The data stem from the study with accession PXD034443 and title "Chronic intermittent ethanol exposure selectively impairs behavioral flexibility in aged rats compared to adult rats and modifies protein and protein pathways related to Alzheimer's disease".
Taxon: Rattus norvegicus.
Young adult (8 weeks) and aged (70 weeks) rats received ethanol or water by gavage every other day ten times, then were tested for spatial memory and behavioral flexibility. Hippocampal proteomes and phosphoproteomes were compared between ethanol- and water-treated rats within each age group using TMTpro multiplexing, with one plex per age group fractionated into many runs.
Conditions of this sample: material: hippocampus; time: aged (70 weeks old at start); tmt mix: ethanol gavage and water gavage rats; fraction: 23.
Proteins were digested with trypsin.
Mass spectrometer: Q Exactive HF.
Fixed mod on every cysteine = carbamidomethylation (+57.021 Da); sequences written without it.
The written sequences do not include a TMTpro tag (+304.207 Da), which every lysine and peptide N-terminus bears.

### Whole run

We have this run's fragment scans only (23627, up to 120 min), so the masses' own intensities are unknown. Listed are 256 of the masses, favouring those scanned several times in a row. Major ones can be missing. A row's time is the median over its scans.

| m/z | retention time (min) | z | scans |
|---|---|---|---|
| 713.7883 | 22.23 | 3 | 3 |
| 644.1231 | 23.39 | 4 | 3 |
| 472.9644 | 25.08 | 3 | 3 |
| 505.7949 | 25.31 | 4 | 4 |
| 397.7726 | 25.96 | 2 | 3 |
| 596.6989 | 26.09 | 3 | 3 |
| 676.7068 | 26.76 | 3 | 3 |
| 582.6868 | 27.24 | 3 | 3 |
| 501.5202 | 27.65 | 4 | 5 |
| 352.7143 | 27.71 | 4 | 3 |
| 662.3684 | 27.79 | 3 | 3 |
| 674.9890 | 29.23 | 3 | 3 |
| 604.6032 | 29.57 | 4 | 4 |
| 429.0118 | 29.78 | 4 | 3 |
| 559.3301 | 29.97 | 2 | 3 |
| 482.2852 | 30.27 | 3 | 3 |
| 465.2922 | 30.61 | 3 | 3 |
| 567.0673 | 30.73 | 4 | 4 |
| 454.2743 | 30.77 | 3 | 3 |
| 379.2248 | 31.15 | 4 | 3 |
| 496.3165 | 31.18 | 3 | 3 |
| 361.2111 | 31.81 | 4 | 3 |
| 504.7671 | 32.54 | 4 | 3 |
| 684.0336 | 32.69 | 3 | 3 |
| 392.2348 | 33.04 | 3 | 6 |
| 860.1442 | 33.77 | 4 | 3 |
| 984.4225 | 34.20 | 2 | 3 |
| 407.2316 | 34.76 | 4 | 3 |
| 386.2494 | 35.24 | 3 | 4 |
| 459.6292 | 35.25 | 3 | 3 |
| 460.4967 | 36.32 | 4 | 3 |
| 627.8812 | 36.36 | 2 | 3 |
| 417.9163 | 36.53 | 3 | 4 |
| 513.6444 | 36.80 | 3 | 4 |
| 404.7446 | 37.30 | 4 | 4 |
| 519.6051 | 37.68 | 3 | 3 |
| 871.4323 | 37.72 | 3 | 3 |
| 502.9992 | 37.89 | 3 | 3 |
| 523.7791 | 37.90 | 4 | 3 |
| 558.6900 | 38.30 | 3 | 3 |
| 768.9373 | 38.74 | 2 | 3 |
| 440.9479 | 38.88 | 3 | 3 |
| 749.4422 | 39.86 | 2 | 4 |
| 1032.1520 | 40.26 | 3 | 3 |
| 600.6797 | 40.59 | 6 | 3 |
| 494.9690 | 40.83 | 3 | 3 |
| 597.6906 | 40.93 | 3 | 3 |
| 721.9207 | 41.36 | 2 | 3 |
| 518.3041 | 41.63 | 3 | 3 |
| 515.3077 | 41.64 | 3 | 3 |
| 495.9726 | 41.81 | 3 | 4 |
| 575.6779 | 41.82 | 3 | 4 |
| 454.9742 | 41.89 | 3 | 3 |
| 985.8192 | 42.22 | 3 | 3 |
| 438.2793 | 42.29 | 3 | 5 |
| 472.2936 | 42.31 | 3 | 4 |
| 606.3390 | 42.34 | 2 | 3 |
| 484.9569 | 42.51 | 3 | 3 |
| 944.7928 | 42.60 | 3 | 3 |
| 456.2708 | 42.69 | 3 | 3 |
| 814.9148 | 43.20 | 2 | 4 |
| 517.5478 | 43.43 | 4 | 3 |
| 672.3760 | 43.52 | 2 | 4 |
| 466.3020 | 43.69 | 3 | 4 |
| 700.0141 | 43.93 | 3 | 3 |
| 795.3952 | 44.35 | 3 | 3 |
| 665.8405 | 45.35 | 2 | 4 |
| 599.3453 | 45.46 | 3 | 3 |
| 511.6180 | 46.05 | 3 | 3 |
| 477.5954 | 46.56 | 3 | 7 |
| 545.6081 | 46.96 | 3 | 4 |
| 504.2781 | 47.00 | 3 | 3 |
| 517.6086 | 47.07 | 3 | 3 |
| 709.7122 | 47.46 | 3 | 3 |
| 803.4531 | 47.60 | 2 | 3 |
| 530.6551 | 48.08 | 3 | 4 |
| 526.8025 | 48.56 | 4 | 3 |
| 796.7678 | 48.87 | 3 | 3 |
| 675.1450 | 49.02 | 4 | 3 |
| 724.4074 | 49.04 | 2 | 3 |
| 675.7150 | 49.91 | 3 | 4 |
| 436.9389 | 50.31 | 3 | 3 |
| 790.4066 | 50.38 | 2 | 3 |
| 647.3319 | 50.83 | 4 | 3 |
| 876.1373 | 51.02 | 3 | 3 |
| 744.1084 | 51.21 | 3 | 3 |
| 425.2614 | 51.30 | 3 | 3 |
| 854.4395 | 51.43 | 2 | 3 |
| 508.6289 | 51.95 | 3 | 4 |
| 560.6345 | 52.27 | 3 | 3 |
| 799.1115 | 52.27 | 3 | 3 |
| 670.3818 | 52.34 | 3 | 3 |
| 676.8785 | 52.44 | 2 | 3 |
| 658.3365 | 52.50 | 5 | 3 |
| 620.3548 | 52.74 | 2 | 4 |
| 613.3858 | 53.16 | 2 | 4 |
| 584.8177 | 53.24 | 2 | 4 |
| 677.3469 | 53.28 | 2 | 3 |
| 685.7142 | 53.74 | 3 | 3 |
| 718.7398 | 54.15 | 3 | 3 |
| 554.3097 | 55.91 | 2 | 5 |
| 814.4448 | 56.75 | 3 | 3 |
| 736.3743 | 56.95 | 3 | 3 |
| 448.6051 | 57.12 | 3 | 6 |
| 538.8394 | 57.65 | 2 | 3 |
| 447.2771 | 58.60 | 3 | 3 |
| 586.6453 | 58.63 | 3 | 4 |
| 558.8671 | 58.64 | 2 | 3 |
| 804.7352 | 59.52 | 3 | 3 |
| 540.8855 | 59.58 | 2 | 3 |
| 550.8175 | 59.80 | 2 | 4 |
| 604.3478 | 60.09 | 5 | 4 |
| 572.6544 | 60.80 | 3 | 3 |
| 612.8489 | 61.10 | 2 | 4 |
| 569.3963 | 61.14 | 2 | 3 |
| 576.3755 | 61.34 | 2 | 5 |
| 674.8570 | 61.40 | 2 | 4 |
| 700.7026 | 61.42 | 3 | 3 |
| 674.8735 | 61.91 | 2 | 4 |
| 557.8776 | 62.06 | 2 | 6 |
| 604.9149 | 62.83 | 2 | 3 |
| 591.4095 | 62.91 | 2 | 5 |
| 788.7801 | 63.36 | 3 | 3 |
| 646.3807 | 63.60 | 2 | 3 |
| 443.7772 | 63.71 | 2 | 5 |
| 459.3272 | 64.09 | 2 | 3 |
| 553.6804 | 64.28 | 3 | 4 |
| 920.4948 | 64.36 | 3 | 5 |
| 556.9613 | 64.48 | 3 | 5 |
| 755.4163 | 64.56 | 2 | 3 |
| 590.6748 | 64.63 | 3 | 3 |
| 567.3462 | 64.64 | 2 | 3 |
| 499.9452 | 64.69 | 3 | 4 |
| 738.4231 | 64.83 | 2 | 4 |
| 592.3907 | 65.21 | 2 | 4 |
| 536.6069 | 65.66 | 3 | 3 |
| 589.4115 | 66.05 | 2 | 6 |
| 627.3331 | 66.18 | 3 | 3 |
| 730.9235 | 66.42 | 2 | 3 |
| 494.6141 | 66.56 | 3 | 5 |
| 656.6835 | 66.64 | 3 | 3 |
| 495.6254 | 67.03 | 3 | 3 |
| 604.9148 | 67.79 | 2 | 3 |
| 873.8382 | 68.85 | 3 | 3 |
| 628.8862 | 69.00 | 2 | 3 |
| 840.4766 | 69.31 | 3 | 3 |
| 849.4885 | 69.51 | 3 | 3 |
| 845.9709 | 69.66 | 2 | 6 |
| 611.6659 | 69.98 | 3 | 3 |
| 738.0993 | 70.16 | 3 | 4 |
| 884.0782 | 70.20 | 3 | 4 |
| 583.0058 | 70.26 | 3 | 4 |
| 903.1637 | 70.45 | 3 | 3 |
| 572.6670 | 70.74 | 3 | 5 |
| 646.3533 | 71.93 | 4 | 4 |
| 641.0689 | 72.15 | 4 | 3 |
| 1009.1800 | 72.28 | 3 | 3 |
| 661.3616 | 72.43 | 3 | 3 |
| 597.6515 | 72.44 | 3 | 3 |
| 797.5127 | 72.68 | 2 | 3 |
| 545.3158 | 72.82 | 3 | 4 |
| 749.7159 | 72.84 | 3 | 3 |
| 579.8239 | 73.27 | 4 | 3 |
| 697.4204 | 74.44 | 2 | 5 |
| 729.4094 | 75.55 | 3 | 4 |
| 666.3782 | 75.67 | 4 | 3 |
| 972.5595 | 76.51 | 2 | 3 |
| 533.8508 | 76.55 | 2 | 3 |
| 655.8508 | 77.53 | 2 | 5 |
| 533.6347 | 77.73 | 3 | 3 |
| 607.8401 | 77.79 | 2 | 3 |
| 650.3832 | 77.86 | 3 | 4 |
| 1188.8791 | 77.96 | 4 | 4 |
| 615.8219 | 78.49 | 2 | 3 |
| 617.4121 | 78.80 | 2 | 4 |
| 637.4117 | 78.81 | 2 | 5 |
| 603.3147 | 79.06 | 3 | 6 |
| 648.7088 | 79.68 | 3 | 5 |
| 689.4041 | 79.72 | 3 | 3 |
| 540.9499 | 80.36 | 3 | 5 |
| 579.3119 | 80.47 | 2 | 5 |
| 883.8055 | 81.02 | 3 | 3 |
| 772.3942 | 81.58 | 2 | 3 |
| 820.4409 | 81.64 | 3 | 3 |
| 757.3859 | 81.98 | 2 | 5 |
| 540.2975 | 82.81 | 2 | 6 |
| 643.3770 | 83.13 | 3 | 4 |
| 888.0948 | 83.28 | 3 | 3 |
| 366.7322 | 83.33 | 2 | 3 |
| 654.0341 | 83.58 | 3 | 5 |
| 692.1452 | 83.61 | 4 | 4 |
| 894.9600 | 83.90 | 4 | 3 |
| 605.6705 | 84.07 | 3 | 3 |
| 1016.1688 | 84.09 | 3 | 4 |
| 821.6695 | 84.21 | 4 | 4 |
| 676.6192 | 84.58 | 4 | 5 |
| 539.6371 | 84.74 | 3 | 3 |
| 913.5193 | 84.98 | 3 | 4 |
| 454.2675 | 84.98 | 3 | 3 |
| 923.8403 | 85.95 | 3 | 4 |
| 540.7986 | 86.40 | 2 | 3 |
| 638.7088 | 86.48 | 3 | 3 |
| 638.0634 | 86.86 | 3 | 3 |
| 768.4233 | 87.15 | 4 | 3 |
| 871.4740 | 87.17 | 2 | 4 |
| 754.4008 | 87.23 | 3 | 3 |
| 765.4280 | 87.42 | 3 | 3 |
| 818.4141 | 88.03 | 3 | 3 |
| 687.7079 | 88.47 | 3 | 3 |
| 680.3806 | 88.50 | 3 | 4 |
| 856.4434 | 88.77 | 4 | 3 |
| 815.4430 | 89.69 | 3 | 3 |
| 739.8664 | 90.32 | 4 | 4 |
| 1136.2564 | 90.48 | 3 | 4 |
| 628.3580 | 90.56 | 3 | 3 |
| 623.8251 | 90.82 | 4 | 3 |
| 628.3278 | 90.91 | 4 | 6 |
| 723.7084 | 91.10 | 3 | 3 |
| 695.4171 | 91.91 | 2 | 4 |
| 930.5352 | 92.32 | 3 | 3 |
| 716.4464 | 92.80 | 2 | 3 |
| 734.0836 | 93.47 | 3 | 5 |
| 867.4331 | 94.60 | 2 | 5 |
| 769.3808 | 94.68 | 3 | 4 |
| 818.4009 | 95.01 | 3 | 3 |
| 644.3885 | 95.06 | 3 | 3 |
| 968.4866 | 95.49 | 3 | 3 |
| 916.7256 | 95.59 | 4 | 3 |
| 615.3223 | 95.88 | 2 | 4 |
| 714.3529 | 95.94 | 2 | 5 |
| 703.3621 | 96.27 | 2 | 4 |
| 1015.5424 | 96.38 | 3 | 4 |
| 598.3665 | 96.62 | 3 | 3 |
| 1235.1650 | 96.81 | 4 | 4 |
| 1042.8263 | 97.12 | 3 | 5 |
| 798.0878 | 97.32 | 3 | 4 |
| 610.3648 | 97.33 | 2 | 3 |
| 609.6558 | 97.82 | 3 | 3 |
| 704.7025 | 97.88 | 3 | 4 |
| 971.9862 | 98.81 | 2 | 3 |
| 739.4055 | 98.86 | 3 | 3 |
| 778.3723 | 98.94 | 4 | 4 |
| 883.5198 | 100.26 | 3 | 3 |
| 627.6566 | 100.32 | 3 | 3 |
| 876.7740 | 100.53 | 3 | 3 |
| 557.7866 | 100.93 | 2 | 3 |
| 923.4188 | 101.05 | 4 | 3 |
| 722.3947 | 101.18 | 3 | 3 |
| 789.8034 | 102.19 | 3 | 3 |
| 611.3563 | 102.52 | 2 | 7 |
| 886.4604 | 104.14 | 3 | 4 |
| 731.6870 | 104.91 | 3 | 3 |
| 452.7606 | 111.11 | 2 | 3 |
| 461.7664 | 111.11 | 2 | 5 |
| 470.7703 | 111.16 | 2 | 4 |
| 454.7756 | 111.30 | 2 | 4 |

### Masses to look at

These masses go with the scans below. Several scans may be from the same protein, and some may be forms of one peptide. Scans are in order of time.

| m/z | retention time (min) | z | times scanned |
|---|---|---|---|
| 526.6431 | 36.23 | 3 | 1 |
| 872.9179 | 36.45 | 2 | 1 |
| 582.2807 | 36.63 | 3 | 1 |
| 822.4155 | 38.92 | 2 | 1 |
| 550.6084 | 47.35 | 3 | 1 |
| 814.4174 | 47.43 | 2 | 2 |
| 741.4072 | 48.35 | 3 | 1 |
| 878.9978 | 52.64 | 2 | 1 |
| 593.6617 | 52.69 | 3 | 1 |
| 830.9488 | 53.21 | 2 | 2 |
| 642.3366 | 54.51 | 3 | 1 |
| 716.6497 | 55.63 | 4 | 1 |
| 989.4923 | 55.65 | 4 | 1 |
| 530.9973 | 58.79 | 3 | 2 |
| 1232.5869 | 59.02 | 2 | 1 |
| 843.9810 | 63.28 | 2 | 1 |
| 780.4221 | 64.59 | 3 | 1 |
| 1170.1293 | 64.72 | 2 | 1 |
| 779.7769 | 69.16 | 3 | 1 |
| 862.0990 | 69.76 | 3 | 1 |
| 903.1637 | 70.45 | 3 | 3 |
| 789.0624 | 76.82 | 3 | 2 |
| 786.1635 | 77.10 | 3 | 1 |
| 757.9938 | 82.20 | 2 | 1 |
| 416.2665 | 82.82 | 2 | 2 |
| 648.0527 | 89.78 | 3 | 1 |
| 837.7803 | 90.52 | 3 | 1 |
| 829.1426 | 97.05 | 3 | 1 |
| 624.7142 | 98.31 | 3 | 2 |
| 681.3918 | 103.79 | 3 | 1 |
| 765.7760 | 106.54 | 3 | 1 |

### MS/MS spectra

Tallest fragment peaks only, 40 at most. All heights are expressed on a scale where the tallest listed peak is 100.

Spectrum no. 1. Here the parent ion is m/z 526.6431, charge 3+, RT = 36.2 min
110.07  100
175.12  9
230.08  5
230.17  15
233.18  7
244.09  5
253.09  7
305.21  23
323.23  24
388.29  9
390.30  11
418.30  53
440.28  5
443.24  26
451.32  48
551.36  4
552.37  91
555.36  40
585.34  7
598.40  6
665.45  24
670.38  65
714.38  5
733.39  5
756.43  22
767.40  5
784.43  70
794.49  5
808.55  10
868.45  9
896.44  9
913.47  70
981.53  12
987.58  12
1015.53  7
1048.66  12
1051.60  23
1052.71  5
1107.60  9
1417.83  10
What each peak is: y1 at 451.32 | y2 at 552.37 | y3 at 665.45 | y4 at 794.49 | b1 at 418.30 | b2 at 555.36 | b3 at 670.38 | b4 at 784.43 | b5 at 913.47 | b4-NH3 at 767.40 | b5-NH3 at 896.44 | a1 at 390.30 | a4 at 756.43 | int(DN) at 230.08 | int(NE) at 244.09 | int(HD) at 253.09 | Imm-H at 110.07 | cleaved tag at 305.21
Potential peptides: {"LHDNEITK": "near certain"}
Source protein: Decorin (Dcn, Q01129)

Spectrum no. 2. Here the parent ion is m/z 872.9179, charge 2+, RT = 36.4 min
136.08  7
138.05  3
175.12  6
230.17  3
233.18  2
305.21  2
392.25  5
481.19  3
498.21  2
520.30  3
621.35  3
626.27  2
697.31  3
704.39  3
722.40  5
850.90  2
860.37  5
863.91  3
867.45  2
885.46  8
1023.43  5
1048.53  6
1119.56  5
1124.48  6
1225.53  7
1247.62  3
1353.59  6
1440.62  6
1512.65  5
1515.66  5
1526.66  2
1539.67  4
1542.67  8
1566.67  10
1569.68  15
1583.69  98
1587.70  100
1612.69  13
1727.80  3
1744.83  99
What each peak is: y1 at 175.12 | y3 at 498.21 | y4 at 626.27 | y5 at 697.31 | y6 at 860.37 | y7 at 1023.43 | y8 at 1124.48 | y9 at 1225.53 | y10 at 1353.59 | b1 at 392.25 | b2 at 520.30 | b3 at 621.35 | b4 at 722.40 | b5 at 885.46 | b6 at 1048.53 | b7 at 1119.56 | b8 at 1247.62 | y3-NH3 at 481.19 | b4-H2O at 704.39 | b5-H2O at 867.45 | precursor-H2O^2+ at 863.91 | precursor at 1744.83 | Imm-Y at 136.08 | cleaved tag at 305.21
Potential peptides: {"SQTTYYAQCYR": "near certain"}
Source protein: Endophilin-B2 (Sh3glb2, Q5PPJ9)

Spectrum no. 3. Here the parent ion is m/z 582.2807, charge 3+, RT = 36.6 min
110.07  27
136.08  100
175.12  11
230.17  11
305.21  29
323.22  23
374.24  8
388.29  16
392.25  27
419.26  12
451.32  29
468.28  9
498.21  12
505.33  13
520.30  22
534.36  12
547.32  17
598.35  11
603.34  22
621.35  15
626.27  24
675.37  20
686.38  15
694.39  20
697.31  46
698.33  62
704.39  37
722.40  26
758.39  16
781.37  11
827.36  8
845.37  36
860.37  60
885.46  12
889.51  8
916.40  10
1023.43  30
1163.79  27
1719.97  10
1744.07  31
The same neutral mass as scan 2, in a different charge state and at about the same time. The peaks in common include that scan's b4, b5, y1, y3, y4, y5, y6 and y7.
What each peak is: y1 at 175.12 | y3 at 498.21 | y4 at 626.27 | y5 at 697.31 | y6 at 860.37 | y7 at 1023.43 | b1 at 392.25 | b2 at 520.30 | b3 at 621.35 | b4 at 722.40 | b5 at 885.46 | b3-H2O at 603.34 | b4-H2O at 704.39 | Imm-Y at 136.08 | cleaved tag at 305.21
Potential peptides: {"SQTTYYAQCYR": "near certain"}
Source protein: Endophilin-B2 (Sh3glb2, Q5PPJ9)

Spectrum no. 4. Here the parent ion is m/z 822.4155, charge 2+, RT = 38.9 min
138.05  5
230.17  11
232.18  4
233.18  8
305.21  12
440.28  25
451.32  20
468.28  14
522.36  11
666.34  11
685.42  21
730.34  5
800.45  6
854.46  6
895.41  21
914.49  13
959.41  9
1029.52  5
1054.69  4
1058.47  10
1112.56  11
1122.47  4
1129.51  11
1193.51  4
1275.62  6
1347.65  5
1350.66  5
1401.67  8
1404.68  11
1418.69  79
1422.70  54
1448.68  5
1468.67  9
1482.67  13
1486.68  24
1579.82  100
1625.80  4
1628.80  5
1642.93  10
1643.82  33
What each peak is: y1 at 451.32 | y2 at 522.36 | y3 at 685.42 | y4 at 800.45 | y5 at 914.49 | y6 at 1029.52 | b1 at 468.28 | b3 at 730.34 | b5 at 959.41 | b6 at 1122.47 | b7 at 1193.51 | y7-CH4SO at 1112.56 | b3-CH4SO at 666.34 | b5-CH4SO at 895.41 | b6-CH4SO at 1058.47 | b7-CH4SO at 1129.51 | a1 at 440.28 | precursor at 1643.82 | cleaved tag at 305.21
Potential peptides: {"YM[+15.9949]DNDYAK": "near certain"}
Source protein: Gamma-soluble NSF attachment protein (Napg, A6IXL2)

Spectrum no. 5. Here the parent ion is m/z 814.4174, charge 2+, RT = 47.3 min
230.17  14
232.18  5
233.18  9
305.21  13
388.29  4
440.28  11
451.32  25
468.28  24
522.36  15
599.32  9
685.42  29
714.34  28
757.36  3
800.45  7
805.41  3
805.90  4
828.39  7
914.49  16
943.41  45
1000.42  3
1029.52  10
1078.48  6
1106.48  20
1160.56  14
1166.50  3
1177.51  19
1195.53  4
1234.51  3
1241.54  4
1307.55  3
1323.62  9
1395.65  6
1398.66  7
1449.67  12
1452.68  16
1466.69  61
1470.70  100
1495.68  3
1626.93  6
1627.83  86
Against scan 4, the neutral mass is about 16.00 Da lighter. Shared peaks include that scan's b1, y1, y2, y3, y4, y5 and y6. Shifted by that mass: scan 4's b3 to 714.34, b5 to 943.41, b6 to 1106.48, b7 to 1177.51.
What each peak is: y1 at 451.32 | y2 at 522.36 | y3 at 685.42 | y4 at 800.45 | y5 at 914.49 | y6 at 1029.52 | y7 at 1160.56 | b1 at 468.28 | b2 at 599.32 | b3 at 714.34 | b4 at 828.39 | b5 at 943.41 | b6 at 1106.48 | b7 at 1177.51 | a1 at 440.28 | a6 at 1078.48 | precursor-H2O^2+ at 805.41 | precursor-NH3^2+ at 805.90 | precursor at 1627.83 | cleaved tag at 305.21
Potential peptides: {"YMDNDYAK": "near certain"}
Source protein: Gamma-soluble NSF attachment protein (Napg, A6IXL2)

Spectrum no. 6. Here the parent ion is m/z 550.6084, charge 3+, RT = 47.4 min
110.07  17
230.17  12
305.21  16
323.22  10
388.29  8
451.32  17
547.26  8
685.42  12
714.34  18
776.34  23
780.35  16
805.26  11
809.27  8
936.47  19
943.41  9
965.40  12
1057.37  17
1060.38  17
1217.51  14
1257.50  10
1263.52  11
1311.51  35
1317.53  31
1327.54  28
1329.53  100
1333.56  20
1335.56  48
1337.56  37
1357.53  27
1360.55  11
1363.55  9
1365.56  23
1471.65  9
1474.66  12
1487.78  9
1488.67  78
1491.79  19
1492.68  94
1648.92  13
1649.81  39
What each peak is: y1 at 451.32 | y3 at 685.42 | y5 at 936.47 | b3 at 714.34 | b5 at 965.40 | precursor at 1649.81 | cleaved tag at 305.21
Potential peptides: {"YMDNDYAK + a sodium ion in place of a proton (+21.982 Da) (site open)": "long shot"}
Source protein: Gamma-soluble NSF attachment protein (Napg, A6IXL2), if the peptide is right

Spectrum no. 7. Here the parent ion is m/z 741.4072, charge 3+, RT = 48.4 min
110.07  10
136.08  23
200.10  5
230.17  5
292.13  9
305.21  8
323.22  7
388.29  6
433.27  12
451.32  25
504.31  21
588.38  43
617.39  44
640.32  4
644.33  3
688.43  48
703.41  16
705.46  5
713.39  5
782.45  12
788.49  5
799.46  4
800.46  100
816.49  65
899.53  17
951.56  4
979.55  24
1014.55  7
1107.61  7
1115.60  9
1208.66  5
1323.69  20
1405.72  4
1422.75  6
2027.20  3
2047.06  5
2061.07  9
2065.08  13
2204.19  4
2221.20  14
What each peak is: y1 at 451.32 | y2 at 588.38 | y3 at 703.41 | y4 at 800.46 | y5 at 899.53 | y6 at 1014.55 | y7 at 1115.60 | b1 at 433.27 | b2 at 504.31 | b3 at 617.39 | b4 at 688.43 | b5 at 816.49 | b6 at 979.55 | b7 at 1107.61 | b8 at 1208.66 | b9 at 1323.69 | b10 at 1422.75 | y4-H2O at 782.45 | b5-NH3 at 799.46 | b10-NH3 at 1405.72 | a5 at 788.49 | a6 at 951.56 | int(AQ) at 200.10 | int(QY) at 292.13 | Imm-H at 110.07 | Imm-Y at 136.08 | cleaved tag at 305.21
Potential peptides: {"QALAQYQTDVPDHK": "near certain"}
Source protein: a variant or close relative of Complement C3 (C3, P01026)

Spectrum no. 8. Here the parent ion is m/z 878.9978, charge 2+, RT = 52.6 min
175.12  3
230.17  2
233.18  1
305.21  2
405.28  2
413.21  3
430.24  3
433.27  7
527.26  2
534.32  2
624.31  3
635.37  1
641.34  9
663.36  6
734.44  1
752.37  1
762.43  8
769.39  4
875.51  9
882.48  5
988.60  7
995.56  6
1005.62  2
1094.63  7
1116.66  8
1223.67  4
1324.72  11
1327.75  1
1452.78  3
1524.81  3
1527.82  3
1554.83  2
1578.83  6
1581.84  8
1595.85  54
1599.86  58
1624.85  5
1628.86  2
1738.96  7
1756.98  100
What each peak is: y1 at 175.12 | y4 at 430.24 | y6 at 641.34 | y7 at 769.39 | y8 at 882.48 | y9 at 995.56 | y10 at 1094.63 | y11 at 1223.67 | y12 at 1324.72 | b1 at 433.27 | b2 at 534.32 | b3 at 663.36 | b4 at 762.43 | b5 at 875.51 | b6 at 988.60 | b7 at 1116.66 | b9 at 1327.75 | y4-NH3 at 413.21 | y5-NH3 at 527.26 | y6-NH3 at 624.31 | y7-NH3 at 752.37 | a1 at 405.28 | a3 at 635.37 | a4 at 734.44 | precursor at 1756.98 | cleaved tag at 305.21
Potential peptides: {"QTEVLLQPNPSAR": "near certain"}
Source protein: Endophilin-B2 (Sh3glb2, Q5PPJ9)

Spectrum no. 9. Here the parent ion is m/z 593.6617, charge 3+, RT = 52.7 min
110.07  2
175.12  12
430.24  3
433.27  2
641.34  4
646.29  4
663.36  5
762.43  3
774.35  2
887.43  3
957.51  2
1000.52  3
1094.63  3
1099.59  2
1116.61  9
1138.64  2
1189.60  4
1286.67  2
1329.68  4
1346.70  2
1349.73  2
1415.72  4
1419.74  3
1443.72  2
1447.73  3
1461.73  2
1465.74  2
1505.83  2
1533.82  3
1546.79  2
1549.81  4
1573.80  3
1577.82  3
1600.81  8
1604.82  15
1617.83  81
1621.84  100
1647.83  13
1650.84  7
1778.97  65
What each peak is: no assignments
Potential peptides: no peptide assigned

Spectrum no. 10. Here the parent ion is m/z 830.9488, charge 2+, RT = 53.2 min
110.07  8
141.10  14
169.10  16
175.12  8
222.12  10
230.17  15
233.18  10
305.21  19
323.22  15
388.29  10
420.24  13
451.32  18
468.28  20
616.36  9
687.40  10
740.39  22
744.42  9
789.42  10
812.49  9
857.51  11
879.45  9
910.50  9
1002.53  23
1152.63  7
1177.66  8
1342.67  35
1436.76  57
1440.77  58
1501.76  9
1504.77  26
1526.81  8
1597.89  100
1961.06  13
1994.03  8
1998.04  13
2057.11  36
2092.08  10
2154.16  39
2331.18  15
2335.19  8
What each peak is: y1 at 451.32 | y3 at 740.39 | y5 at 910.50 | b1 at 420.24 | y8-CH4SO at 1177.66 | b3-CH4SO at 616.36 | b4-CH4SO at 687.40 | b5-CH4SO at 744.42 | b6-CH4SO at 857.51 | cleaved tag at 305.21
Potential peptides: {"DM[+15.9949]LAGICEK": "very likely"}
Source protein: Regulator of G-protein signaling 14 (Rgs14, O08773)

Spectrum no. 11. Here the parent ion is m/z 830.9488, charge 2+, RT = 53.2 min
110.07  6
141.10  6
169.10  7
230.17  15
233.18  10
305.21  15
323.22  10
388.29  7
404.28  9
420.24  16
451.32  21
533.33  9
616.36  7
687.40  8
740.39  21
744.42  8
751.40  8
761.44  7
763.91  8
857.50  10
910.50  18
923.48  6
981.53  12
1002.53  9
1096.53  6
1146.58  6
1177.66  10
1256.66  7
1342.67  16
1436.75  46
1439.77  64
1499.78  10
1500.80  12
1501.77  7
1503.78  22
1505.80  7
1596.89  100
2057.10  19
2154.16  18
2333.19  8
Same precursor as scan 10 and at about the same time. The peaks in common include scan 10's b1, y1, y3 and y5.
What each peak is: y1 at 451.32 | y3 at 740.39 | y5 at 910.50 | y6 at 981.53 | b1 at 420.24 | b4 at 751.40 | y8-CH4SO at 1177.66 | b3-CH4SO at 616.36 | b4-CH4SO at 687.40 | b5-CH4SO at 744.42 | b6-CH4SO at 857.50 | b8-CH4SO at 1146.58 | cleaved tag at 305.21
Potential peptides: {"DM[+15.9949]LAGICEK": "near certain"}
Source protein: Regulator of G-protein signaling 14 (Rgs14, O08773)

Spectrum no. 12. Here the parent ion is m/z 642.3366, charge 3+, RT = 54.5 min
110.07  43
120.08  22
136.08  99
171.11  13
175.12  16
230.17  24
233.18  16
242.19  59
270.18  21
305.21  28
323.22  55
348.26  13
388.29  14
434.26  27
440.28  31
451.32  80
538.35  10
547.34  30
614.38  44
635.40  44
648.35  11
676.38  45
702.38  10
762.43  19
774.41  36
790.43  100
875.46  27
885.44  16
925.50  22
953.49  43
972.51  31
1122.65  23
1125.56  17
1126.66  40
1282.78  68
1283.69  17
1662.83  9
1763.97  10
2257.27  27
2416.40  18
What each peak is: y1 at 451.32 | y2 at 614.38 | y3 at 774.41 | y4 at 875.46 | y5 at 972.51 | b1 at 434.26 | b2 at 547.34 | b3 at 676.38 | b4 at 790.43 | b5 at 953.49 | a4 at 762.43 | a5 at 925.50 | Imm-Y at 136.08 | cleaved tag at 305.21
Potential peptides: {"EIENYPTCYK": "near certain"}
Source protein: Gamma-soluble NSF attachment protein (Napg, A6IXL2)

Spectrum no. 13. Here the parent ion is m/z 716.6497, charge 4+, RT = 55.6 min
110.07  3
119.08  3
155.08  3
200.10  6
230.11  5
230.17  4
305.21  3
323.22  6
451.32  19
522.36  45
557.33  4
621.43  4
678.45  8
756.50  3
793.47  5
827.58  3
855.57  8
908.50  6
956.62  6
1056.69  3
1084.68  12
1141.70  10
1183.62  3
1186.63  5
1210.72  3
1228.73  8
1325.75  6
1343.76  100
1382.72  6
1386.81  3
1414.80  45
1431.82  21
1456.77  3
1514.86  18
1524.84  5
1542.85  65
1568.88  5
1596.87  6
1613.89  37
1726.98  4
What each peak is: y1 at 451.32 | y2 at 522.36 | y3 at 621.43 | y4 at 678.45 | y5 at 793.47 | y6 at 908.50 | b4 at 756.50 | b5 at 855.57 | b6 at 956.62 | b7 at 1084.68 | b8 at 1141.70 | b9 at 1228.73 | b10 at 1343.76 | b11 at 1414.80 | b12 at 1542.85 | b13 at 1613.89 | b14 at 1726.98 | b9-H2O at 1210.72 | b10-H2O at 1325.75 | b12-H2O at 1524.84 | b13-NH3 at 1596.87 | a5 at 827.58 | a7 at 1056.69 | a11 at 1386.81 | a12 at 1514.86 | int(AQ) at 200.10 | int(TQ) at 230.11 | cleaved tag at 305.21
Potential peptides: {"RVPVVTQGSDAQALTQDDGVAK": "near certain"}
Source protein: Complement C3 (C3, P01026)

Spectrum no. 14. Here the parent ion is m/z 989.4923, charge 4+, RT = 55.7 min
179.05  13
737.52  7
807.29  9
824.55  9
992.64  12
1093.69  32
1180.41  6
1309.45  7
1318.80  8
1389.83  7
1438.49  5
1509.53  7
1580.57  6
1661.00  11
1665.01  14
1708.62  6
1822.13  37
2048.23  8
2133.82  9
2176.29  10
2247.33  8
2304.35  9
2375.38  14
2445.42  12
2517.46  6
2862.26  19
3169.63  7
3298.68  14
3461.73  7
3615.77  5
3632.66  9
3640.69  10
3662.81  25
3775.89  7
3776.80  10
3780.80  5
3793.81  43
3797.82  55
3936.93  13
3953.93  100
What each peak is: y1 at 179.05 | y7 at 807.29 | y10 at 1180.41 | y11 at 1309.45 | y12 at 1438.49 | y13 at 1509.53 | y14 at 1580.57 | y16 at 1708.62 | y21 at 2133.82 | y25 at 2862.26 | b1 at 737.52 | b2 at 824.55 | b4 at 992.64 | b5 at 1093.69 | b7 at 1318.80 | b8 at 1389.83 | b9 at 1822.13 | b11 at 2048.23 | b13 at 2176.29 | b14 at 2247.33 | b15 at 2304.35 | b16 at 2375.38 | b18 at 2517.46
Potential peptides: {"KSPATPQAKPEGAAGAAAEEEEDEYSGGLC, carrying a sodium ion in place of a proton (+21.982 Da) at an undetermined site": "very likely"}
Source protein: Gamma-soluble NSF attachment protein (Napg, A6IXL2)

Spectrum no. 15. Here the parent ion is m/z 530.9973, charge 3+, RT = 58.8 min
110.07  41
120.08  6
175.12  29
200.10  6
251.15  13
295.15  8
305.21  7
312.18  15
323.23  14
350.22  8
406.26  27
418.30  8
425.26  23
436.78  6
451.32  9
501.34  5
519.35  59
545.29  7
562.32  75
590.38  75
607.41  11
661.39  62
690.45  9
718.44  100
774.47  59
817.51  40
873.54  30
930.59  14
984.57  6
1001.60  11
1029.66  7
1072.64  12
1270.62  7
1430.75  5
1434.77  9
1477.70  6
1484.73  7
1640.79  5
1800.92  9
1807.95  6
What each peak is: y1 at 175.12 | y2 at 312.18 | y3 at 425.26 | y4 at 562.32 | y5 at 661.39 | y6 at 774.47 | y7 at 873.54 | y8 at 1001.60 | y9 at 1072.64 | b1 at 406.26 | b2 at 519.35 | b3 at 590.38 | b4 at 718.44 | b5 at 817.51 | b6 at 930.59 | b7 at 1029.66 | y2-NH3 at 295.15 | y4-NH3 at 545.29 | y8-NH3 at 984.57 | b2-H2O at 501.34 | a4 at 690.45 | int(AQ) at 200.10 | int(LVH) at 350.22 | Imm-H at 110.07 | cleaved tag at 305.21
Potential peptides: {"TIAQVLVHLHR": "near certain"}
Source protein: Gamma-soluble NSF attachment protein (Napg, A6IXL2)

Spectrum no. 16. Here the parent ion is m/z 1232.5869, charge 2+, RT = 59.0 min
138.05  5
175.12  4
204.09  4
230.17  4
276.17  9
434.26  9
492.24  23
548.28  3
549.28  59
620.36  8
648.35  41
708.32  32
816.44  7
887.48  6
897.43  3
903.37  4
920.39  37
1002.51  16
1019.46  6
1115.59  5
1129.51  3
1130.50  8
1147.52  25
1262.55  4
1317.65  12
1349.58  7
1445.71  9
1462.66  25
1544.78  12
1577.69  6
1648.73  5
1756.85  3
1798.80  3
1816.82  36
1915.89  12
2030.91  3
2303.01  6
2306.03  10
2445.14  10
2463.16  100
What each peak is: y1 at 175.12 | y2 at 276.17 | y4 at 492.24 | y6 at 708.32 | y8 at 920.39 | y9 at 1019.46 | y10 at 1147.52 | y11 at 1262.55 | y12 at 1349.58 | y13 at 1462.66 | y14 at 1577.69 | y15 at 1648.73 | y17 at 1816.82 | y18 at 1915.89 | y19 at 2030.91 | b1 at 434.26 | b2 at 549.28 | b3 at 648.35 | b5 at 816.44 | b6 at 887.48 | b7 at 1002.51 | b8 at 1115.59 | b10 at 1317.65 | b11 at 1445.71 | b12 at 1544.78 | b14 at 1756.85 | y8-NH3 at 903.37 | y10-H2O at 1129.51 | y10-NH3 at 1130.50 | y17-H2O at 1798.80 | a3 at 620.36
Potential peptides: {"EDVPAADLSDQVPDTDSETR": "near certain"}
Source protein: a variant or close relative of Complement C3 (C3, P01026)

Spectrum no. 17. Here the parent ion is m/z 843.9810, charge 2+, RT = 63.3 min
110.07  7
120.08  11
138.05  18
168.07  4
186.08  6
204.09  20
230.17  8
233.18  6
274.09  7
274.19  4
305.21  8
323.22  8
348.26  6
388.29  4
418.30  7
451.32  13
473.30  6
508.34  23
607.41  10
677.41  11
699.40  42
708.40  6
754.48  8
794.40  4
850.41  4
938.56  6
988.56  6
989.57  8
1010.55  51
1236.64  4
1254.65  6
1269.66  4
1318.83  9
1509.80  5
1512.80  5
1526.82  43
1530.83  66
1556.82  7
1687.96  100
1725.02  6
What each peak is: no assignments
Potential peptides: not identified

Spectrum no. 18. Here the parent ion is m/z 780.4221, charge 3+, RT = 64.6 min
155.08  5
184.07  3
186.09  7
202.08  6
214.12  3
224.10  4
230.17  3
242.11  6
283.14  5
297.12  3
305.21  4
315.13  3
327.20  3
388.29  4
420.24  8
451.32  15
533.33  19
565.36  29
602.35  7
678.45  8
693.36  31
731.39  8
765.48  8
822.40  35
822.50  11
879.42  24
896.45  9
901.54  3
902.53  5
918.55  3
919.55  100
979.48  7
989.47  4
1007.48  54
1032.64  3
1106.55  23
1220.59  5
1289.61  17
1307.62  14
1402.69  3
What each peak is: y1 at 451.32 | y2 at 565.36 | y3 at 678.45 | y4 at 765.48 | y5 at 822.50 | y6 at 919.55 | y7 at 1032.64 | b1 at 420.24 | b2 at 533.33 | b3 at 693.36 | b4 at 822.40 | b5 at 879.42 | b6 at 1007.48 | b7 at 1106.55 | b8 at 1220.59 | b9 at 1307.62 | y6-H2O at 901.54 | y6-NH3 at 902.53 | b6-H2O at 989.47 | b9-H2O at 1289.61 | b10-H2O at 1402.69 | a6 at 979.48 | int(PG) at 155.08 | int(NS-H2O) at 184.07 | int(GQ) at 186.09 | int(NS) at 202.08 | int(VN) at 214.12 | int(PGS-H2O) at 224.10 | int(PGS) at 242.11 | int(EGQ-H2O) at 297.12 | int(EGQ) at 315.13 | cleaved tag at 305.21
Potential peptides: {"DICEGQVNSLPGSINK": "near certain"}
Source protein: Complement C3 (C3, P01026)

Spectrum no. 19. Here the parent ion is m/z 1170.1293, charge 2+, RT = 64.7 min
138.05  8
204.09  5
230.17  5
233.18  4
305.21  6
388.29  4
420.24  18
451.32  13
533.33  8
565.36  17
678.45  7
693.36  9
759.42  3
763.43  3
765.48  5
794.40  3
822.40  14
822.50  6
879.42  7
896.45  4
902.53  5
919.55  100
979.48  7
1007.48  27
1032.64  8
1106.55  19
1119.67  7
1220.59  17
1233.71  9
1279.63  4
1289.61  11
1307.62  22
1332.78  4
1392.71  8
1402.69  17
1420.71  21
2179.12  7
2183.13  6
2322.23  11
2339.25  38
Same neutral mass as scan 18, at another charge and at about the same time. The peaks in common include scan 18's b9, y1, y2, y3, y4, y5, y6 and y7.
What each peak is: y1 at 451.32 | y2 at 565.36 | y3 at 678.45 | y4 at 765.48 | y5 at 822.50 | y6 at 919.55 | y7 at 1032.64 | y8 at 1119.67 | y9 at 1233.71 | y10 at 1332.78 | b1 at 420.24 | b2 at 533.33 | b3 at 693.36 | b4 at 822.40 | b5 at 879.42 | b6 at 1007.48 | b7 at 1106.55 | b8 at 1220.59 | b9 at 1307.62 | b10 at 1420.71 | y6-NH3 at 902.53 | b9-H2O at 1289.61 | b10-H2O at 1402.69 | a4 at 794.40 | a6 at 979.48 | a9 at 1279.63 | a10 at 1392.71 | precursor at 2339.25 | cleaved tag at 305.21
Potential peptides: {"DICEGQVNSLPGSINK": "near certain"}
Source protein: Complement C3 (C3, P01026)

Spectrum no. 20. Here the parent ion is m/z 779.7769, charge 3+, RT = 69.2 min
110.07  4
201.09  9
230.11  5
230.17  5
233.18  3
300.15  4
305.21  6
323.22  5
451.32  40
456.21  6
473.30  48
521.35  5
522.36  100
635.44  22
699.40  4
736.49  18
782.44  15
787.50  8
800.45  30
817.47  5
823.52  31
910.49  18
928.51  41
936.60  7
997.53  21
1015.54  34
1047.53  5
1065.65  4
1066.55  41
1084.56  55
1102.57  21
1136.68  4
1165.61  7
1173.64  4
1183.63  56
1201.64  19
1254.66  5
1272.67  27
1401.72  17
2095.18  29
What each peak is: y1 at 451.32 | y2 at 522.36 | y3 at 635.44 | y4 at 736.49 | y5 at 823.52 | y6 at 936.60 | y7 at 1065.65 | y8 at 1136.68 | b2 at 473.30 | b4 at 699.40 | b5 at 800.45 | b6 at 928.51 | b7 at 1015.54 | b8 at 1102.57 | b9 at 1201.64 | b10 at 1272.67 | b11 at 1401.72 | b5-H2O at 782.44 | b6-H2O at 910.49 | b7-H2O at 997.53 | b8-H2O at 1084.56 | b9-H2O at 1183.63 | b10-H2O at 1254.66 | a9 at 1173.64 | int(AE) at 201.09 | int(TQ) at 230.11 | int(VAE) at 300.15 | int(PETQ) at 456.21 | cleaved tag at 305.21
Potential peptides: {"PAPETQSSVAEISTIAK": "near certain"}
Source protein: Extracellular leucine-rich repeat and fibronectin type III domain containing 1 (Elfn1, D3ZZ44)

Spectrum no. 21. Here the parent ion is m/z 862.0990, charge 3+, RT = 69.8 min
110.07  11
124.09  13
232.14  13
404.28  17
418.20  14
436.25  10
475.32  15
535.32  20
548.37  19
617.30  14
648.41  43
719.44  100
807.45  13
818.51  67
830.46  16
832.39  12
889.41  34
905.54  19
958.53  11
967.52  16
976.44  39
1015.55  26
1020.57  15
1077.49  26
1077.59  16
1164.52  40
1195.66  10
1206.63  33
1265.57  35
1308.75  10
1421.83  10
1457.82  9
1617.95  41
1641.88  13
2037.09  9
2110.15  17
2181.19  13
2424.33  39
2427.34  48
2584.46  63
What each peak is: y2 at 232.14 | y4 at 418.20 | y6 at 617.30 | y8 at 832.39 | y9 at 889.41 | y10 at 976.44 | y11 at 1077.49 | y12 at 1164.52 | y13 at 1265.57 | b1 at 436.25 | b2 at 535.32 | b3 at 648.41 | b4 at 719.44 | b5 at 818.51 | b6 at 905.54 | b7 at 1020.57 | b8 at 1077.59 | b9 at 1206.63
Potential peptides: {"MVLAVSDGELTSTSGSQAQGEGR": "near certain"}
Source protein: Regulator of G-protein signaling 14 (Rgs14, O08773)

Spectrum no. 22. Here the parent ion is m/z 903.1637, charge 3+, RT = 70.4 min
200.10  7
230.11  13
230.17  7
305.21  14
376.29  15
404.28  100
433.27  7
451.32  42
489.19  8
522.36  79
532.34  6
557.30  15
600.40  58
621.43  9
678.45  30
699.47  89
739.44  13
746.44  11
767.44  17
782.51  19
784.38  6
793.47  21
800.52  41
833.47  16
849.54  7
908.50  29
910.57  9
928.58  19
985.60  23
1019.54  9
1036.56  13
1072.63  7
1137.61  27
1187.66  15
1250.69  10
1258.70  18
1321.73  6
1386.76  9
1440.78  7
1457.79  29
Against scan 13, the neutral mass is about 156.10 Da lighter. The peaks in common include that scan's y1, y2, y3, y4, y5 and y6. Shifted by that mass: that scan's b4 to 600.40 (b3 here), b5 to 699.47 (b4 here), b6 to 800.52 (b5 here), b7 to 928.58 (b6 here), b8 to 985.60 (b7 here).
What each peak is: y1 at 451.32 | y2 at 522.36 | y3 at 621.43 | y4 at 678.45 | y5 at 793.47 | y6 at 908.50 | y7 at 1036.56 | y8 at 1137.61 | y9 at 1250.69 | y10 at 1321.73 | b1 at 404.28 | b3 at 600.40 | b4 at 699.47 | b5 at 800.52 | b6 at 928.58 | b7 at 985.60 | b8 at 1072.63 | b9 at 1187.66 | b10 at 1258.70 | b11 at 1386.76 | b12 at 1457.79 | y7-NH3 at 1019.54 | b5-H2O at 782.51 | b6-H2O at 910.57 | a1 at 376.29 | int(AQ) at 200.10 | int(TQ) at 230.11 | cleaved tag at 305.21
Potential peptides: {"VPVVTQGSDAQALTQDDGVAK": "near certain"}
Source protein: Complement C3 (C3, P01026)

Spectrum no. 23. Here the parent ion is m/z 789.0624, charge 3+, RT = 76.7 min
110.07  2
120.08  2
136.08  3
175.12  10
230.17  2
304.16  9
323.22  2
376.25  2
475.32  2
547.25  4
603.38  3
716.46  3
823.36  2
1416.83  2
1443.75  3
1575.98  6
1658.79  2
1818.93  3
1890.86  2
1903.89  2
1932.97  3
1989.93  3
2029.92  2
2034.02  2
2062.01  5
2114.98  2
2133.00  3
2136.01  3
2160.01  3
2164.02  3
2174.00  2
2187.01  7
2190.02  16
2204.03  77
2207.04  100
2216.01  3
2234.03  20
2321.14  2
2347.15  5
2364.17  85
What each peak is: no assignments
Potential peptides: none found

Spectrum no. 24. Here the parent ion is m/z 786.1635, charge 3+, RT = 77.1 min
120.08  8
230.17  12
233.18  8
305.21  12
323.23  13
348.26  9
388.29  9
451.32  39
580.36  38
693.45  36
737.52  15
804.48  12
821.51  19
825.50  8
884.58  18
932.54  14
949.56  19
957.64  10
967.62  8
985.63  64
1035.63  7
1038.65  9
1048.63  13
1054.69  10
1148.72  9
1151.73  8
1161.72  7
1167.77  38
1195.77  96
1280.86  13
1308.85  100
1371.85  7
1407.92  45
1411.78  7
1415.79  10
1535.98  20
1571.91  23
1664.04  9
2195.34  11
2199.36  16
What each peak is: y1 at 451.32 | y2 at 580.36 | y3 at 693.45 | y4 at 821.51 | y5 at 949.56 | y6 at 1048.63 | y7 at 1161.72 | y9 at 1371.85 | b1 at 737.52 | b2 at 884.58 | b3 at 985.63 | b5 at 1195.77 | b6 at 1308.85 | b7 at 1407.92 | b8 at 1535.98 | b9 at 1664.04 | y4-NH3 at 804.48 | y5-NH3 at 932.54 | b3-H2O at 967.62 | a3 at 957.64 | a5 at 1167.77 | a6 at 1280.86 | Imm-F at 120.08 | cleaved tag at 305.21
Potential peptides: {"KFTPILVQQLEK": "near certain"}
Source protein: thioredoxin-disulfide reductase (NADPH) (Txnrd3_predicted, A6IB66)

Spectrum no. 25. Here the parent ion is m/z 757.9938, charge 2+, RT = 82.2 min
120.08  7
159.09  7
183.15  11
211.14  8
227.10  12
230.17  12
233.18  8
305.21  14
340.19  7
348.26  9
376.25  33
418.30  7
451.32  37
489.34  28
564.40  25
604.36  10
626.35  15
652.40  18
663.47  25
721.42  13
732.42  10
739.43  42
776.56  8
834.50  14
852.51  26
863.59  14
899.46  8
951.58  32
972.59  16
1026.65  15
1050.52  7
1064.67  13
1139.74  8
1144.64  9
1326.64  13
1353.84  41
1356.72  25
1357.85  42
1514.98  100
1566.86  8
What each peak is: y1 at 451.32 | y2 at 564.40 | y3 at 663.47 | y4 at 776.56 | y5 at 863.59 | y6 at 1026.65 | y7 at 1139.74 | b1 at 376.25 | b2 at 489.34 | b3 at 652.40 | b4 at 739.43 | b5 at 852.51 | b6 at 951.58 | b7 at 1064.67 | b4-H2O at 721.42 | b5-H2O at 834.50 | a1 at 348.26 | precursor at 1514.98 | cleaved tag at 305.21
Potential peptides: {"AIYSIVLK": "near certain"}
Source protein: Muscarinic acetylcholine receptor M3 (Chrm3, P08483)

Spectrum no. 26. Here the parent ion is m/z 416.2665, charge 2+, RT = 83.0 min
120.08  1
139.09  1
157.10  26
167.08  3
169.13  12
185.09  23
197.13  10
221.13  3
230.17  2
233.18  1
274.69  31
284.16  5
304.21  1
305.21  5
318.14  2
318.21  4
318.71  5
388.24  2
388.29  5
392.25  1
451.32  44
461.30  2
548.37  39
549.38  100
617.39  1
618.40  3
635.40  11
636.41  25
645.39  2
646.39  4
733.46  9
What each peak is: no assignments
Potential peptides: no confident match

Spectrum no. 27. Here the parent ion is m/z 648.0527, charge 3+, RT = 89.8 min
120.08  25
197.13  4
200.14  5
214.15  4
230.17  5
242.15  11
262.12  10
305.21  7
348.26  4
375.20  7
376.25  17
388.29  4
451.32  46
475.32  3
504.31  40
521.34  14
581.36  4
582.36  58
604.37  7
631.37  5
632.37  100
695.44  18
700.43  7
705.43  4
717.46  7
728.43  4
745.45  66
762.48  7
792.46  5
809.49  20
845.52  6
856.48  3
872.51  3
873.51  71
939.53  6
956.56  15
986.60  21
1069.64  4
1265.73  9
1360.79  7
What each peak is: y1 at 451.32 | y2 at 582.36 | y3 at 695.44 | y4 at 809.49 | y5 at 956.56 | y6 at 1069.64 | b1 at 376.25 | b2 at 504.31 | b3 at 632.37 | b4 at 745.45 | b5 at 873.51 | b6 at 986.60 | b9 at 1360.79 | y4-NH3 at 792.46 | y5-NH3 at 939.53 | b4-NH3 at 728.43 | b5-NH3 at 856.48 | a1 at 348.26 | a3 at 604.37 | a4 at 717.46 | a5 at 845.52 | int(QL-CO) at 214.15 | int(QL) at 242.15 | int(FN) at 262.12 | int(IFN) at 375.20 | Imm-F at 120.08 | cleaved tag at 305.21
Potential peptides: {"AQQLQIFNLMK": "near certain"}
Source protein: Regulator of G-protein signaling 14 (Rgs14, O08773)

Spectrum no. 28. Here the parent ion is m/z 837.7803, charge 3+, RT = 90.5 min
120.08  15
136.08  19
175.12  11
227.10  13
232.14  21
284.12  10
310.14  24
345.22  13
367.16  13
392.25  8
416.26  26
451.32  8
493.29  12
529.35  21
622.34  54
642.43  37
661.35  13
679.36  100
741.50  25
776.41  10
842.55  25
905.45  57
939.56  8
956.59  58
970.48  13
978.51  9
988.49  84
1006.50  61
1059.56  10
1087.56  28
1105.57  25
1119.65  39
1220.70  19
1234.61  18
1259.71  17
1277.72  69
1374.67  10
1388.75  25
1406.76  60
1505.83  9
What each peak is: y1 at 175.12 | y2 at 232.14 | y3 at 345.22 | y4 at 416.26 | y5 at 529.35 | y6 at 642.43 | y7 at 741.50 | y8 at 842.55 | y9 at 956.59 | y10 at 1119.65 | y11 at 1220.70 | y12 at 1277.72 | y13 at 1406.76 | y14 at 1505.83 | b1 at 392.25 | b2 at 493.29 | b3 at 622.34 | b4 at 679.36 | b5 at 776.41 | b6 at 905.45 | b7 at 1006.50 | b8 at 1105.57 | b9 at 1234.61 | y9-NH3 at 939.56 | y12-H2O at 1259.71 | y13-H2O at 1388.75 | b4-H2O at 661.35 | b7-H2O at 988.49 | b8-H2O at 1087.56 | b11-H2O at 1374.67 | a7 at 978.51 | int(PE) at 227.10 | int(EGP) at 284.12 | Imm-Y at 136.08
Potential peptides: {"STEGPETVEGTYNTVLLAIGR": "near certain"}
Source protein: thioredoxin-disulfide reductase (NADPH) (Txnrd3_predicted, A6IB66)

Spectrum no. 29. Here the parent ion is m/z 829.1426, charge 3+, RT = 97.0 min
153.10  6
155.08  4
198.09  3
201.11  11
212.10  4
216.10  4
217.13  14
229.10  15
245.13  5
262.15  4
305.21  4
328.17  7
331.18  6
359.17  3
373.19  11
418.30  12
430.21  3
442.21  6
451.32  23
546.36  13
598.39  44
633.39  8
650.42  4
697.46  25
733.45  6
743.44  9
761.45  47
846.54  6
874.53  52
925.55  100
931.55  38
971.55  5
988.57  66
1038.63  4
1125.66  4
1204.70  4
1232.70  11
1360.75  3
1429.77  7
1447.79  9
What each peak is: y1 at 451.32 | y2 at 598.39 | y3 at 697.46 | y5 at 925.55 | y6 at 1038.63 | y7 at 1125.66 | b1 at 418.30 | b2 at 546.36 | b3 at 633.39 | b4 at 761.45 | b5 at 874.53 | b6 at 931.55 | b7 at 988.57 | b9 at 1232.70 | b10 at 1360.75 | b11 at 1447.79 | b4-H2O at 743.44 | b7-NH3 at 971.55 | b11-H2O at 1429.77 | a4 at 733.45 | a5 at 846.54 | a9 at 1204.70 | int(GP) at 155.08 | int(QS-H2O) at 198.09 | int(PM-CO) at 201.11 | int(GGP) at 212.10 | int(QS) at 216.10 | int(PF-CO) at 217.13 | int(PM) at 229.10 | int(PF) at 245.13 | int(PMV) at 328.17 | int(GGPF) at 359.17 | int(PFQ) at 373.19 | int(GPFQ) at 430.21 | cleaved tag at 305.21
Potential peptides: {"IQSQIGGPFQSLPMVFK": "near certain"}
Source protein: Mitochondrial nicotinamide adenine dinucleotide transporter SLC25A51 (Slc25a51, Q52KK3)

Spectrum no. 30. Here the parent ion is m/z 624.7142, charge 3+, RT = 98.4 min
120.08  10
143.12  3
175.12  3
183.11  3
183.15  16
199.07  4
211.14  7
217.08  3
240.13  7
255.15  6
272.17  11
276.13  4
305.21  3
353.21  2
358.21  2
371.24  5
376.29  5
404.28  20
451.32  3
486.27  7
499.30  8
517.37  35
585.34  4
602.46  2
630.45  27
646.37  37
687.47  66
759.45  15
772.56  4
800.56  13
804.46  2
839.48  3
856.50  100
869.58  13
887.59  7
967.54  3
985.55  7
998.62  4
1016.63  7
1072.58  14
What each peak is: y1 at 175.12 | y2 at 272.17 | y3 at 371.24 | y4 at 499.30 | y5 at 646.37 | y6 at 759.45 | y7 at 856.50 | y8 at 985.55 | y9 at 1072.58 | b1 at 404.28 | b2 at 517.37 | b3 at 630.45 | b4 at 687.47 | b5 at 800.56 | b6 at 887.59 | b7 at 1016.63 | y2-NH3 at 255.15 | y7-NH3 at 839.48 | y8-H2O at 967.54 | b6-H2O at 869.58 | b7-H2O at 998.62 | a1 at 376.29 | a3 at 602.46 | a5 at 772.56 | int(PI-CO) at 183.15 | int(SE-H2O) at 199.07 | int(PI) at 211.14 | int(SE) at 217.08 | int(FQ) at 276.13 | int(PIF) at 358.21 | int(PIFQ) at 486.27 | int(PIFQV) at 585.34 | Imm-F at 120.08 | cleaved tag at 305.21
Potential peptides: {"VLLGLSEPIFQVPR": "near certain"}
Source protein: Mitofusin-1 (Mfn1, Q8R4Z9)

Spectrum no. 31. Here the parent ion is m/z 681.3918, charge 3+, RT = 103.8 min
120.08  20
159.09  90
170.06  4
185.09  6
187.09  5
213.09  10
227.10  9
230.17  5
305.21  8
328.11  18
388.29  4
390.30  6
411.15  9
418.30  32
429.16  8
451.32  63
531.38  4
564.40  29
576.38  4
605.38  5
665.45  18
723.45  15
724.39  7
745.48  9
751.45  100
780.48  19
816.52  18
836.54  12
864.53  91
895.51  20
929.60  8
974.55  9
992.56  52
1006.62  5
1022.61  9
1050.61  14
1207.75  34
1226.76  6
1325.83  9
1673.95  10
What each peak is: y1 at 451.32 | y2 at 564.40 | y3 at 665.45 | y4 at 780.48 | y5 at 895.51 | y6 at 992.56 | b1 at 418.30 | b3 at 751.45 | b4 at 864.53 | b5 at 1050.61 | y6-H2O at 974.55 | a1 at 390.30 | a2 at 576.38 | a3 at 723.45 | a4 at 836.54 | a5 at 1022.61 | int(PD-CO) at 185.09 | int(PD) at 213.09 | int(PDD) at 328.11 | int(PDDT) at 429.16 | Imm-F at 120.08 | Imm-W at 159.09 | cleaved tag at 305.21
Potential peptides: {"LWFLWPDDTLK": "near certain"}
Source protein: Bridge-like lipid transfer protein family member 1 (Bltp1, F1LVK0)

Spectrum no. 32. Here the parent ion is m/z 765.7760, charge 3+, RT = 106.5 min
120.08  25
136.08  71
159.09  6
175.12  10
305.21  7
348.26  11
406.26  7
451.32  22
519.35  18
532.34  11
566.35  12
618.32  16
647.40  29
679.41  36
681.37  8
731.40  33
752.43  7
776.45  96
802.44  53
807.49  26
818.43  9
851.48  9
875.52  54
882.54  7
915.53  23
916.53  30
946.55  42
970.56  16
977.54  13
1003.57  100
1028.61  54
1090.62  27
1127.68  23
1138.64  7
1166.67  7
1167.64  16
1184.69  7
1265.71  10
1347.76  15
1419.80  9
What each peak is: y1 at 451.32 | y2 at 566.35 | y3 at 681.37 | y5 at 851.48 | b4 at 807.49 | b5 at 970.56 | b7 at 1184.69 | y4-H2O at 776.45 | Imm-F at 120.08 | Imm-Y at 136.08 | cleaved tag at 305.21
Potential peptides: {"LLFEYLTLFGIDDK": "near certain"}
Source protein: Histidine--tRNA ligase, cytoplasmic (Hars1, Q4QQV4)

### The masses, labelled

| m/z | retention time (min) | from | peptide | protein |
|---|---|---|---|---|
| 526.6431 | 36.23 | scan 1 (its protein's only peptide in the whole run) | LHDNEITK | Dcn (rests on one peptide) |
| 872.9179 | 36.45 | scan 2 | SQTTYYAQCYR | Sh3glb2 |
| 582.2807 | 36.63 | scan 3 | SQTTYYAQCYR | Sh3glb2 |
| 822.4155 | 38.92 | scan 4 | YM[+15.9949]DNDYAK | Napg |
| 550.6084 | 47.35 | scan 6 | YMDNDYAK and a sodium ion in place of a proton (+21.982 Da), position not fixed by the fragments (only a guess) | Napg, if the peptide is right |
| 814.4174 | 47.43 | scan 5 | YMDNDYAK | Napg |
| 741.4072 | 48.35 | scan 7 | QALAQYQTDVPDHK | a variant or close relative of C3 |
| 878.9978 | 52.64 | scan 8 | QTEVLLQPNPSAR | Sh3glb2 |
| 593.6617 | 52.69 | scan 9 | unassigned | - |
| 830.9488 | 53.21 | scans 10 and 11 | DM[+15.9949]LAGICEK | Rgs14 |
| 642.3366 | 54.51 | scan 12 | EIENYPTCYK | Napg |
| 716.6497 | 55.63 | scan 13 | RVPVVTQGSDAQALTQDDGVAK | C3 |
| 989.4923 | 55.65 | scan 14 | KSPATPQAKPEGAAGAAAEEEEDEYSGGLC with a sodium ion in place of a proton (+21.982 Da); the site is not settled | Napg |
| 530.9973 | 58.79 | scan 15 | TIAQVLVHLHR | Napg |
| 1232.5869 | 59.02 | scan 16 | EDVPAADLSDQVPDTDSETR | a variant or close relative of C3 |
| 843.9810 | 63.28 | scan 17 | unassigned | - |
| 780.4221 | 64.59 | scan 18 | DICEGQVNSLPGSINK | C3 |
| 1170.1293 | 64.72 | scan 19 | DICEGQVNSLPGSINK | C3 |
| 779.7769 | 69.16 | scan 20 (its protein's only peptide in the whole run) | PAPETQSSVAEISTIAK | Elfn1 (rests on one peptide) |
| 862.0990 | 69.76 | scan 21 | MVLAVSDGELTSTSGSQAQGEGR | Rgs14 |
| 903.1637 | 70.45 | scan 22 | VPVVTQGSDAQALTQDDGVAK | C3 |
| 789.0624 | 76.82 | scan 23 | unassigned | - |
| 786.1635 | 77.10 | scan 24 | KFTPILVQQLEK | thioredoxin-disulfide reductase (NADPH) (A6IB66) |
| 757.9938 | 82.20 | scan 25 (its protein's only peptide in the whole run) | AIYSIVLK | Chrm3 (rests on one peptide) |
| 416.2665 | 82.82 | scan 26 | unassigned | - |
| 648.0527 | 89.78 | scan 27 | AQQLQIFNLMK | Rgs14 |
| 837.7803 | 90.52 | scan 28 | STEGPETVEGTYNTVLLAIGR | thioredoxin-disulfide reductase (NADPH) (A6IB66) |
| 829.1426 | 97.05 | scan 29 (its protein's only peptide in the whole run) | IQSQIGGPFQSLPMVFK | Slc25a51 (rests on one peptide) |
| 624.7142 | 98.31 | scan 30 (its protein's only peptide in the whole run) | VLLGLSEPIFQVPR | Mfn1 (rests on one peptide) |
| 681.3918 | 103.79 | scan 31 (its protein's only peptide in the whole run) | LWFLWPDDTLK | Bltp1 (rests on one peptide) |
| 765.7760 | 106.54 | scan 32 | LLFEYLTLFGIDDK | Hars1 |

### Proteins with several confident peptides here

- Scans 2, 3 and 8: 2 peptides of Endophilin-B2 (Sh3glb2, Q5PPJ9). These scans cover residues 59-71 and 263-273 of its 404 residues.
- Scans 4, 5, 12, 14 and 15: 4 peptides of Gamma-soluble NSF attachment protein (Napg, A6IXL2). These scans cover residues 186-195, 197-207, 261-268 and 283-312 of its 312 residues. Scan 6 may belong here too.
- Scans 7, 13, 16, 18, 19 and 22: 5 peptides of Complement C3 (C3, P01026) or of its close relatives.
- Scans 10, 11, 21 and 27: 3 peptides of Regulator of G-protein signaling 14 (Rgs14, O08773). These scans cover residues 15-37, 157-167 and 324-332 of its 544 residues.
- Scans 24 and 28: 2 peptides of thioredoxin-disulfide reductase (NADPH) (Txnrd3_predicted, A6IB66). These scans cover residues 181-192 and 204-224 of its 428 residues.